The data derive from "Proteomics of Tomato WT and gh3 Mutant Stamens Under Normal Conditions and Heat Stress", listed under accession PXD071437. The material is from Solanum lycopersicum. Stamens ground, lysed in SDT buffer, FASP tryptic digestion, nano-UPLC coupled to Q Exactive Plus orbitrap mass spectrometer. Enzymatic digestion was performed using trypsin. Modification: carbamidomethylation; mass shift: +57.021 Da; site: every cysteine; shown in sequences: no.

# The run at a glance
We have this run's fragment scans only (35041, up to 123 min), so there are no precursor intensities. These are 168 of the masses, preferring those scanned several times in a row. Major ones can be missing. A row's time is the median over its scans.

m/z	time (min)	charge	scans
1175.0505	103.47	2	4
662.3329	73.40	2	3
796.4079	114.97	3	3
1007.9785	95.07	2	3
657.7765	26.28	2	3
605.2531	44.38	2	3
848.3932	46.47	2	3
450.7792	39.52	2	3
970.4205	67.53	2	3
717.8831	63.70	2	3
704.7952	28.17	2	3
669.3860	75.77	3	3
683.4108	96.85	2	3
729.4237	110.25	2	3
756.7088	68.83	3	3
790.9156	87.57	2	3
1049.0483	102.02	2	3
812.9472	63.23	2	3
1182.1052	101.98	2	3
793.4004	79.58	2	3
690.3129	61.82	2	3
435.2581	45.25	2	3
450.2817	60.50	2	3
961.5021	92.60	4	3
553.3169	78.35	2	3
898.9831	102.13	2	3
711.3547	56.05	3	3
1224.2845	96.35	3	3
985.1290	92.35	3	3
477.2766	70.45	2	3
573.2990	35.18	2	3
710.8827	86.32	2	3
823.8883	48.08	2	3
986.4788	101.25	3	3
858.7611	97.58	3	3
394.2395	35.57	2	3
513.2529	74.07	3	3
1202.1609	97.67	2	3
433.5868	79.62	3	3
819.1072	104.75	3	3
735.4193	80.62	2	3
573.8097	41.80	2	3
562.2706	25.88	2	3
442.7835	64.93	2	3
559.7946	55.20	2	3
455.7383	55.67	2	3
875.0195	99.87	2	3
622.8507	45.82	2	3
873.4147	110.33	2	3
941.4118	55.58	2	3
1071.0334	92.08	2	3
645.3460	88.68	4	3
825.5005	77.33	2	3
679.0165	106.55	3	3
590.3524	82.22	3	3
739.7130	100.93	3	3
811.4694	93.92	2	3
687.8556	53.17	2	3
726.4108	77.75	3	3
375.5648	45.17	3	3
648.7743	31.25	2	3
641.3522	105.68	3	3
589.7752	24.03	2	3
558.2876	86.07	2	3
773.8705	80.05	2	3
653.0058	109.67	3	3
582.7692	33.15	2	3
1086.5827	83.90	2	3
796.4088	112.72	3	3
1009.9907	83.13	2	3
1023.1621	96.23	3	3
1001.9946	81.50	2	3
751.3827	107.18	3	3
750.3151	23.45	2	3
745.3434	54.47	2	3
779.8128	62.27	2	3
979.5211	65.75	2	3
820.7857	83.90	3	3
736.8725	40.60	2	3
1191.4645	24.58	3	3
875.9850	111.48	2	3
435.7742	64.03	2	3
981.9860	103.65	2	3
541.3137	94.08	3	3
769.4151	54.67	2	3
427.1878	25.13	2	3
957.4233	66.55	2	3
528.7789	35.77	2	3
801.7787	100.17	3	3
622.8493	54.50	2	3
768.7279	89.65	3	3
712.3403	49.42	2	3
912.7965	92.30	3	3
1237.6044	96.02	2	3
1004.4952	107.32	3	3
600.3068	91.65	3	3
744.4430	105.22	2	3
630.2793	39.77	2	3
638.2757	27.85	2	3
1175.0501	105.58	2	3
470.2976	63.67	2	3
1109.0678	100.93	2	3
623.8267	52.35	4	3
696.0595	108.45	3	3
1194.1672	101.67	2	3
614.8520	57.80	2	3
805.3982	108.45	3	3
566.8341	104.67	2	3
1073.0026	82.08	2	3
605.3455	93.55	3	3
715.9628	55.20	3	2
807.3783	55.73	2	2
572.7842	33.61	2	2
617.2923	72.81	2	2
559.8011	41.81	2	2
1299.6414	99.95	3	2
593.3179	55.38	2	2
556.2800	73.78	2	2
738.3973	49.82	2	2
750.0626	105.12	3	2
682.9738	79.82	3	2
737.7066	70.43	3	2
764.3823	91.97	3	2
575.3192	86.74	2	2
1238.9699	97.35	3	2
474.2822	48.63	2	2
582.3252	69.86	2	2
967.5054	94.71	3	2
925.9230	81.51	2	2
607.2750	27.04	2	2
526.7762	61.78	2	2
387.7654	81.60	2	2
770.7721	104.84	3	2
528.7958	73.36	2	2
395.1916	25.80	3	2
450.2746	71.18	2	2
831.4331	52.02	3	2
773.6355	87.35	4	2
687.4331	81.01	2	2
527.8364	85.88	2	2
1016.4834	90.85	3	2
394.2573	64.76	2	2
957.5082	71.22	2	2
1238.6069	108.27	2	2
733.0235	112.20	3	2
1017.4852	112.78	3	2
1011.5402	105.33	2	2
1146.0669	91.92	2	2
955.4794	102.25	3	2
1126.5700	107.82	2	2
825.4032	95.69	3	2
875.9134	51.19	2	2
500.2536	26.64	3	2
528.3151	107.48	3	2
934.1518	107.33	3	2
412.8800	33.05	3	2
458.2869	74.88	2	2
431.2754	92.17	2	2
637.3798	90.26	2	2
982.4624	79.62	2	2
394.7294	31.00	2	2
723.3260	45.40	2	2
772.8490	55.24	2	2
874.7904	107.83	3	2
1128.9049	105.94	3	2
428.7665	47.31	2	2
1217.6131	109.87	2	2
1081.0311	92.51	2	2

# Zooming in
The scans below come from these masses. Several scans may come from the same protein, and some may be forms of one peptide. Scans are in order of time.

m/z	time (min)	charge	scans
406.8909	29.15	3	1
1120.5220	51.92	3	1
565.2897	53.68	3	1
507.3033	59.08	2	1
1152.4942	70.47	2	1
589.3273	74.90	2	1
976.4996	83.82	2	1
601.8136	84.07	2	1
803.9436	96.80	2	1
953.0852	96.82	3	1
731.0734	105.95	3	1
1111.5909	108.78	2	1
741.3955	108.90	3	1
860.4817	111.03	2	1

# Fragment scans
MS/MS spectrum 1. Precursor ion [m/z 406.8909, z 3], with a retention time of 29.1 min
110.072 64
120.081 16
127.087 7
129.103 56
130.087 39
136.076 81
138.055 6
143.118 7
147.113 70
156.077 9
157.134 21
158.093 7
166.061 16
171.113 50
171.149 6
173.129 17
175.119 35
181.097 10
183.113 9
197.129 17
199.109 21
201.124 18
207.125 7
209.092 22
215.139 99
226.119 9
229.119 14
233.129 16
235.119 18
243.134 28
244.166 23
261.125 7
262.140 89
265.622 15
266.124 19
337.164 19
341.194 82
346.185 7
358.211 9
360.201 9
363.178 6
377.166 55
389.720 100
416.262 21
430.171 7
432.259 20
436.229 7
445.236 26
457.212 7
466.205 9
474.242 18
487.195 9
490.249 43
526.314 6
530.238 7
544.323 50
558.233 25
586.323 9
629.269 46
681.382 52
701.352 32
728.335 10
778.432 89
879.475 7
Putative peptide: LEPTPHQQLR, very high, 99%
Protein: Negatively light-regulated protein (A0A3Q7GCQ0)
Marked peaks: y1 +R = 175.12, y3 +QL = 416.26, y4 +Q = 544.32, y5 +H = 681.38, y5(2+) = 341.19, y6 +P = 778.43, y6(2+) = 389.72, y7 +T = 879.48, b2 +LE = 243.13, y1-NH3 = 158.09, a2 = 215.14, int PHQ = 363.18, imm. H = 110.07

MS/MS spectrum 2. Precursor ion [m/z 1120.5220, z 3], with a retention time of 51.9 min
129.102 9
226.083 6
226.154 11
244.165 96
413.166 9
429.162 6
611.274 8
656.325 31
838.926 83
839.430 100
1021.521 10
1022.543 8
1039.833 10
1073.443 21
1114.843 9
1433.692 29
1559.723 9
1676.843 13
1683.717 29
Putative peptide: [+42.0106]-SNPSDESGKEPNLGNDPPKGEVNDALPAEDPK, low, 60%; alternatively something else, low, 40%
Protein: Negatively light-regulated protein (A0A3Q7GCQ0), if the peptide is right
Marked peaks: y2 +PK = 244.17, y6 = 656.33, y16 = 1676.84, y16(2+) = 838.93, b10 = 1073.44, b16 = 1683.72, y1-H2O = 129.10, y2-H2O = 226.15, b2-H2O = 226.08, prec-NH3(3+) = 1114.84, int PAED = 413.17, int PSDE = 429.16, int PNLGND = 611.27, y16(2+) M+1 = 839.43

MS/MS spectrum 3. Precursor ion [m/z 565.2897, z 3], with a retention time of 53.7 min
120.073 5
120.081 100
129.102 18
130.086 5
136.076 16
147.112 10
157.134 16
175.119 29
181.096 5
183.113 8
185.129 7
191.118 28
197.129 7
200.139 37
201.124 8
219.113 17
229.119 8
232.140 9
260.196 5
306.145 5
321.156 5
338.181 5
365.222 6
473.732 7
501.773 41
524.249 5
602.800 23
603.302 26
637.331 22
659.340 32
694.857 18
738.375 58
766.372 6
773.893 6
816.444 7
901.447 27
Putative peptide: FASALSDSGEIRVEGR, very high, 99%
Protein: D-3-phosphoglycerate dehydrogenase (LOC101254848, A0A3Q7IFP1)
Marked peaks: y1 +R = 175.12, y2 +G = 232.14, y3(2+) +E = 181.10, y6(2+) +IRV = 365.22, y9(2+) +SGE = 501.77, y11(2+) +SD = 602.80, y12(2+) +L = 659.34, y13(2+) +A = 694.86, y14(2+) +S = 738.38, y15(2+) +A = 773.89, b2 +FA = 219.11, b3 +S = 306.15, a2 = 191.12, int AL-CO = 157.13, int LS-H2O = 183.11, int AL = 185.13, int LS = 201.12, int VE = 229.12, imm. F = 120.08, y11(2+) M+1 = 603.30

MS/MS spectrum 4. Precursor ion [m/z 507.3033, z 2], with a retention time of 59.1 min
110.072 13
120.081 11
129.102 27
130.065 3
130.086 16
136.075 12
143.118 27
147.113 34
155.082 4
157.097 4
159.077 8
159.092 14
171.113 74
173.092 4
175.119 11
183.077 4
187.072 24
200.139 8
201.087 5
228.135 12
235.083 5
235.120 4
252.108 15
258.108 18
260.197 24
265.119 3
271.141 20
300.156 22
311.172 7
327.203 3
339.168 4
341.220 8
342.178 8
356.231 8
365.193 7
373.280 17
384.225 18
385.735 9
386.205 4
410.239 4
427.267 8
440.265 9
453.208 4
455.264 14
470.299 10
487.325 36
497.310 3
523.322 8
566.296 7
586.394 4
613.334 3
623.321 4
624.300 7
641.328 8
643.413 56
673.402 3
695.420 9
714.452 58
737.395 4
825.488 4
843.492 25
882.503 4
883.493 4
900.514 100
Putative peptide: LGEAGVNLLK, very high, 99%
Protein: D-3-phosphoglycerate dehydrogenase (LOC101254848, A0A3Q7IFP1)
Marked peaks: y1 +K = 147.11, y2 +L = 260.20, y3 +L = 373.28, y4 +N = 487.33, y5 +V = 586.39, y6 +G = 643.41, y7 +A = 714.45, y8 +E = 843.49, y9 +G = 900.51, b2 +LG = 171.11, b3 +E = 300.16, b7 = 641.33, y1-H2O = 129.10, y1-NH3 = 130.09, y4-NH3 = 470.30, y8-H2O = 825.49, y9-H2O = 882.50, y9-NH3 = 883.49, b7-H2O = 623.32, b7-NH3 = 624.30, a2 = 143.12, a7 = 613.33, int GV = 157.10, int GE-CO = 159.08, int EA-CO = 173.09, int EA-H2O = 183.08, int GE = 187.07, int NL-CO = 200.14, int EA = 201.09, int NL = 228.14, int GEA = 258.11, int GVN = 271.14, int VNL = 327.20, int NLL = 341.22, int AGVN = 342.18, int GVNL = 384.23

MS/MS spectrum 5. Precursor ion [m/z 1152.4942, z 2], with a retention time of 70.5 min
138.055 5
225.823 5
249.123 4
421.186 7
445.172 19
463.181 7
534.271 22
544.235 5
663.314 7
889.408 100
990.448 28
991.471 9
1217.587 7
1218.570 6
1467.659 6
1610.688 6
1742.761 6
Putative peptide: EFADVDCSYNLTPEELCNK, very high, 99%
Protein: D-3-phosphoglycerate dehydrogenase (LOC101254848, A0A3Q7IFP1)
Marked peaks: y3 +CNK = 421.19, y4 +L = 534.27, y5 +E = 663.31, y7 +PE = 889.41, y8 +T = 990.45, y10 +NL = 1217.59, y12 +SY = 1467.66, y14 +DC = 1742.76, b4 = 463.18, y13-NH3 = 1610.69, b4-H2O = 445.17, b5-H2O = 544.24, a2 = 249.12

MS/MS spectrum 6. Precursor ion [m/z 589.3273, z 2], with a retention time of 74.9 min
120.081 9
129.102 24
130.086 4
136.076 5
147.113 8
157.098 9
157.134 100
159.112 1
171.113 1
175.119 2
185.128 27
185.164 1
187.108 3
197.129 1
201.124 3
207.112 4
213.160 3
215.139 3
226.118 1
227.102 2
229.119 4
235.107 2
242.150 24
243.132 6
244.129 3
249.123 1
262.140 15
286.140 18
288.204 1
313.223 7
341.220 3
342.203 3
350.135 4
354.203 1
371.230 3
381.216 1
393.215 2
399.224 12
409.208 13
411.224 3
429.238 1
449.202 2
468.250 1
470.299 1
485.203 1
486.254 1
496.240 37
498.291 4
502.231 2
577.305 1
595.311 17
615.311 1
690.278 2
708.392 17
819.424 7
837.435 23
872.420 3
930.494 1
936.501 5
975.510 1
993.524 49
Putative peptide: AIGVELVSFDK, very high, 99%
Protein: D-3-phosphoglycerate dehydrogenase (LOC101254848, A0A3Q7IFP1)
Marked peaks: y1 +K = 147.11, y2 +D = 262.14, y3 +F = 409.21, y4 +S = 496.24, y5 +V = 595.31, y6 +L = 708.39, y7 +E = 837.44, y8 +V = 936.50, y9 +G = 993.52, b2 +AI = 185.13, b3 +G = 242.15, b4 +V = 341.22, y1-H2O = 129.10, y1-NH3 = 130.09, y2-H2O = 244.13, y7-H2O = 819.42, y9-H2O = 975.51, a2 = 157.13, a4 = 313.22, int GV = 157.10, int VS-CO = 159.11, int IG = 171.11, int LV-CO = 185.16, int VS = 187.11, int VE-CO = 201.12, int SF-CO = 207.11, int LV = 213.16, int EL-CO = 215.14, int VE = 229.12, int SF = 235.11, int EL = 243.13, int GVE = 286.14, int VEL = 342.20, int SFD = 350.14, int IGVE = 399.22, int VSFD = 449.20, imm. F = 120.08

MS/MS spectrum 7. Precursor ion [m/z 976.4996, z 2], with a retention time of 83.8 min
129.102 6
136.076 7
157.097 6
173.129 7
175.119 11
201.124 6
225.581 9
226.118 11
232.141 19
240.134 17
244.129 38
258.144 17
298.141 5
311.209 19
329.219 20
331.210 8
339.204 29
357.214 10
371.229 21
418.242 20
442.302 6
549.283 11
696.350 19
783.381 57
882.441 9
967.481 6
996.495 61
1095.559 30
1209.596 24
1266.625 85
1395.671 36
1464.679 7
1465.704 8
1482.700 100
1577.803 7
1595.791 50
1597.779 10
Putative peptide: VGSILSEGNVNVSFMSVGR, very high, 99%
Protein: D-3-phosphoglycerate dehydrogenase (LOC101254848, A0A3Q7IFP1)
Marked peaks: y1 +R = 175.12, y2 +G = 232.14, y3 +V = 331.21, y4 +S = 418.24, y5 +M = 549.28, y6 +F = 696.35, y7 +S = 783.38, y9 +NV = 996.50, y10 +V = 1095.56, y11 +N = 1209.60, y12 +G = 1266.63, y13 +E = 1395.67, y14 +S = 1482.70, y15 +L = 1595.79, b2 +VG = 157.10, b3 +S = 244.13, b4 +I = 357.21, y14-H2O = 1464.68, b3-H2O = 226.12, b4-H2O = 339.20, a2 = 129.10, a4 = 329.22, int SI-CO = 173.13, int SI = 201.12, int GSI-H2O = 240.13, int GSI = 258.14, int GSIL = 371.23

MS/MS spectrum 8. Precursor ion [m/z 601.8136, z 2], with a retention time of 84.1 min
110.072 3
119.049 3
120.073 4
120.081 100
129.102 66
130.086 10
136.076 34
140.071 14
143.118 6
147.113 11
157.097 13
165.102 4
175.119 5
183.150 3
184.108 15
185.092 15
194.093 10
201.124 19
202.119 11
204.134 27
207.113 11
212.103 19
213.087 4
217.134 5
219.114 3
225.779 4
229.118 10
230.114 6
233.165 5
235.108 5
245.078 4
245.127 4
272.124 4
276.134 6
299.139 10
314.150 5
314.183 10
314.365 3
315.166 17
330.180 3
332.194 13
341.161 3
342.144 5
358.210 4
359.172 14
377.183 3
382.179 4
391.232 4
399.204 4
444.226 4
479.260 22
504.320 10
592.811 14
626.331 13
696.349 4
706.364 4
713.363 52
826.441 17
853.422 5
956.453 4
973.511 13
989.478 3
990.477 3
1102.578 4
Putative peptide: QTFISFFQGK, very high, 99%
Protein: alanine--tRNA ligase (A0A3Q7GCM3)
Marked peaks: y1 +K = 147.11, y2 +G = 204.13, y3 +Q = 332.19, y4 +F = 479.26, y5 +F = 626.33, y6 +S = 713.36, y7 +I = 826.44, y8 +F = 973.51, b2 +QT = 230.11, b3 +F = 377.18, y1-H2O = 129.10, y1-NH3 = 130.09, y3-H2O = 314.18, y3-NH3 = 315.17, b2-H2O = 212.10, b2-NH3 = 213.09, b3-H2O = 359.17, b6-H2O = 706.36, b7-H2O = 853.42, a2 = 202.12, prec-H2O(2+) = 592.81, int IS = 201.12, int SF-CO = 207.11, int SF = 235.11, int FQ = 276.13, int SFF = 382.18, imm. F = 120.08

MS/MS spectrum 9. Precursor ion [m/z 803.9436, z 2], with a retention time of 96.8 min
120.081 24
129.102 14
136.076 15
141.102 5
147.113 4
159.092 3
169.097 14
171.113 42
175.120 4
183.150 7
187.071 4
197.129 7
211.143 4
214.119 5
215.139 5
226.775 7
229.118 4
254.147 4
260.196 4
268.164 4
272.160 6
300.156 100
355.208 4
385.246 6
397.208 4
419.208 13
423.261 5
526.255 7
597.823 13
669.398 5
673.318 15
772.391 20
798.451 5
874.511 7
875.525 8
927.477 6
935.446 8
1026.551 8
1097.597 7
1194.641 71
Putative peptide: IGEIPAVEEFVYLK, very high, 99%
Protein: D-3-phosphoglycerate dehydrogenase (LOC101254848, A0A3Q7IFP1)
Marked peaks: y1 +K = 147.11, y2 +L = 260.20, y3 +Y = 423.26, y5 +FV = 669.40, y7 +EE = 927.48, y8 +V = 1026.55, y9 +A = 1097.60, y10 +P = 1194.64, y10(2+) = 597.82, b2 +IG = 171.11, b3 +E = 300.16, y1-H2O = 129.10, a3 = 272.16, int PA-CO = 141.10, int PA = 169.10, int IP-CO = 183.15, int GE = 187.07, int IP = 211.14, int VE = 229.12, int PAV = 268.16, int GEIP = 397.21, int PAVEE = 526.26, int PAVEEF = 673.32, imm. F = 120.08, imm. Y = 136.08

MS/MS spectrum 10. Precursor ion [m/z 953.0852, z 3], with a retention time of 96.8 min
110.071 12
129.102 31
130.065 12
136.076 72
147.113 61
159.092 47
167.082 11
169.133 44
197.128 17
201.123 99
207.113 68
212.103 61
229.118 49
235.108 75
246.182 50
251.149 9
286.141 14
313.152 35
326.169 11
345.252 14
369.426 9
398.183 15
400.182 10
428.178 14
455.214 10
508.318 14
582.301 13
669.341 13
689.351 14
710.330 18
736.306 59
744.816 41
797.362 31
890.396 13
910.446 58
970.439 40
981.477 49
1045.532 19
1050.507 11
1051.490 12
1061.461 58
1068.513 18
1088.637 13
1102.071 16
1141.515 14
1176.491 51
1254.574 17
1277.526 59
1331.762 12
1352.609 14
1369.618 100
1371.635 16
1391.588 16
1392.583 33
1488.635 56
Putative peptide: no peptide assigned

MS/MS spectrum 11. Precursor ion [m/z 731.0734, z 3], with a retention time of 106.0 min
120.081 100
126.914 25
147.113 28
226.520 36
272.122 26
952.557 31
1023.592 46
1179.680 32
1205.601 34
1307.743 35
Putative peptide: GTDADVIIVGAGVAGAALAHTLAK, low, 60%; alternatively something else, low, 40%
Protein: squalene monooxygenase (bc2.1, U3M0H6), if the peptide is right
Marked peaks: y1 +K = 147.11, y10 = 952.56, y11 +A = 1023.59, y13 +GV = 1179.68, y15 +GA = 1307.74

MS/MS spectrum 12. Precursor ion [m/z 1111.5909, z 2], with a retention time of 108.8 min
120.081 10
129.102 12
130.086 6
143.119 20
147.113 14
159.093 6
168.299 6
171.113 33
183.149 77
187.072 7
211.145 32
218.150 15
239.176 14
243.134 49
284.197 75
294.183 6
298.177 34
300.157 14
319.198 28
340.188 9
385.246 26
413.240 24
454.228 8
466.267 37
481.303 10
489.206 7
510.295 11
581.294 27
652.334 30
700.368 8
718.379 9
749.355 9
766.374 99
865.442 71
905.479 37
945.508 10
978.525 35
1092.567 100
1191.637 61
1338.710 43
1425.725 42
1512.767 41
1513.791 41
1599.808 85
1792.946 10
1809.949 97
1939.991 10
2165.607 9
Putative peptide: GLIEPISSSFVNLVNADFTAK, very high, 99%
Protein: D-3-phosphoglycerate dehydrogenase (LOC101254848, A0A3Q7IFP1)
Marked peaks: y1 +K = 147.11, y2 +A = 218.15, y3 +T = 319.20, y4 +F = 466.27, y5 +D = 581.29, y6 +A = 652.33, y7 +N = 766.37, y8 +V = 865.44, y9 +L = 978.53, y10 +N = 1092.57, y11 +V = 1191.64, y12 +F = 1338.71, y13 +S = 1425.73, y14 +S = 1512.77, y15 +S = 1599.81, y17 +PI = 1809.95, y17(2+) = 905.48, b2 +GL = 171.11, b3 +I = 284.20, b4 +E = 413.24, b5 +P = 510.30, y1-H2O = 129.10, y1-NH3 = 130.09, y7-NH3 = 749.36, a2 = 143.12, a4 = 385.25, int PI-CO = 183.15, int AD = 187.07, int PI = 211.15, int IE = 243.13, int PIS = 298.18, int IEP = 340.19, imm. F = 120.08

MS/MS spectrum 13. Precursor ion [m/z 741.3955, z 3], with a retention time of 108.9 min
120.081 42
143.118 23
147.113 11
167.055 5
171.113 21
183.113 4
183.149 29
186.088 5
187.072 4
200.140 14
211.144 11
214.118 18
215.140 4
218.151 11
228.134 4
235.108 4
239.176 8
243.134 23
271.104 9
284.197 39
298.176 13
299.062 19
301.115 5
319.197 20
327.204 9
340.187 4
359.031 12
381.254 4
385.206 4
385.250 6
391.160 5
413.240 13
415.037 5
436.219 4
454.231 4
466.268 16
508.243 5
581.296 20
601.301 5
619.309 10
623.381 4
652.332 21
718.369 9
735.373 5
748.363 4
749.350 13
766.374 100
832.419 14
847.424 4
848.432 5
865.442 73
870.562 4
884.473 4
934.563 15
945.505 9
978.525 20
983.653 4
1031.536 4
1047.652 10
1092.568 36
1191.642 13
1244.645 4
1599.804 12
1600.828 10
Same neutral mass as scan 12, at another charge and at about the same time. Recurring here: that scan's y5, y6, y7, y8, y9, y10, y11 and y15.
Putative peptide: GLIEPISSSFVNLVNADFTAK, very high, 99%
Protein: D-3-phosphoglycerate dehydrogenase (LOC101254848, A0A3Q7IFP1)
Marked peaks: y1 +K = 147.11, y2 +A = 218.15, y3 +T = 319.20, y4 +F = 466.27, y5 +D = 581.30, y6 +A = 652.33, y7 +N = 766.37, y8 +V = 865.44, y9 +L = 978.53, y10 +N = 1092.57, y11 +V = 1191.64, y15 = 1599.80, b2 +GL = 171.11, b3 +I = 284.20, b4 +E = 413.24, b6 +PI = 623.38, b9 +SSS = 884.47, b10 +F = 1031.54, b12 +VN = 1244.65, y2-H2O = 200.14, y7-H2O = 748.36, y7-NH3 = 749.35, y8-H2O = 847.42, y16-NH3(2+) = 848.43, a2 = 143.12, int PI-CO = 183.15, int NA = 186.09, int AD = 187.07, int PI = 211.14, int VN = 214.12, int IE-CO = 215.14, int NL = 228.13, int SF = 235.11, int IE = 243.13, int PIS = 298.18, int NAD = 301.12, int VNL = 327.20, int IEP = 340.19, int PISS = 385.21, int PISSSF = 619.31, imm. F = 120.08

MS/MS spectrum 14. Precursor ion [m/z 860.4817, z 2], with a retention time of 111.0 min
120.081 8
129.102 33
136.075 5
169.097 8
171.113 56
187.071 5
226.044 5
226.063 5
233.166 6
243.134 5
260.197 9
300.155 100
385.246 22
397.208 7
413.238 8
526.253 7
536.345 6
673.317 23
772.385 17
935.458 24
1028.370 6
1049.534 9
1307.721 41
Relative to scan 9, the neutral mass is about 113.08 Da heavier. The peaks in common include scan 9's b2 and b3. Moved by the same mass: scan 9's y3 to 536.35 (y4 here), y10 to 1307.72 (y11 here).
Putative peptide: IGEIPAVEEFVYLKI, high, 90%
Protein: D-3-phosphoglycerate dehydrogenase (LOC101254848, A0A3Q7IFP1)
Marked peaks: y2 +KI = 260.20, y4 +YL = 536.35, y11 = 1307.72, b2 +IG = 171.11, b3 +E = 300.16, b4 +I = 413.24, a4 = 385.25, int PA = 169.10, int GE = 187.07, int EI = 243.13, int GEIP = 397.21, int PAVEE = 526.25, int PAVEEF = 673.32, imm. F = 120.08, imm. Y = 136.08

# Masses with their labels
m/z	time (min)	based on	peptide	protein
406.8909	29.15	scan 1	LEPTPHQQLR	Negatively light-regulated protein (A0A3Q7GCQ0)
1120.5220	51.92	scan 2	[+42.0106]-SNPSDESGKEPNLGNDPPKGEVNDALPAEDPK (uncertain)	Negatively light-regulated protein (A0A3Q7GCQ0), if the peptide is right
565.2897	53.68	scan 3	FASALSDSGEIRVEGR	D-3-phosphoglycerate dehydrogenase (A0A3Q7IFP1)
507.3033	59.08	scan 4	LGEAGVNLLK	D-3-phosphoglycerate dehydrogenase (A0A3Q7IFP1)
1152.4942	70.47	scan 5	EFADVDCSYNLTPEELCNK	D-3-phosphoglycerate dehydrogenase (A0A3Q7IFP1)
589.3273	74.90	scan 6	AIGVELVSFDK	D-3-phosphoglycerate dehydrogenase (A0A3Q7IFP1)
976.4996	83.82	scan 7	VGSILSEGNVNVSFMSVGR	D-3-phosphoglycerate dehydrogenase (A0A3Q7IFP1)
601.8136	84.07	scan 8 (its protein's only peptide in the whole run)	QTFISFFQGK	alanine--tRNA ligase (A0A3Q7GCM3) (rests on one peptide)
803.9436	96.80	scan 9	IGEIPAVEEFVYLK	D-3-phosphoglycerate dehydrogenase (A0A3Q7IFP1)
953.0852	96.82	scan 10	unassigned	-
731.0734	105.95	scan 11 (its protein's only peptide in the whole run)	GTDADVIIVGAGVAGAALAHTLAK (uncertain)	bc2.1, if the peptide is right (rests on one peptide)
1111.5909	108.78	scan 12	GLIEPISSSFVNLVNADFTAK	D-3-phosphoglycerate dehydrogenase (A0A3Q7IFP1)
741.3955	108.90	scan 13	GLIEPISSSFVNLVNADFTAK	D-3-phosphoglycerate dehydrogenase (A0A3Q7IFP1)
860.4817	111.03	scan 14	IGEIPAVEEFVYLKI	D-3-phosphoglycerate dehydrogenase (A0A3Q7IFP1)

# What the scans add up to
- Scans 3, 4, 5, 6, 7, 9, 12, 13 and 14: 8 peptides of D-3-phosphoglycerate dehydrogenase (LOC101254848, A0A3Q7IFP1). These scans cover residues 63-91, 233-243, 431-451, 486-501, 540-558 and 583-597 of its 597 residues.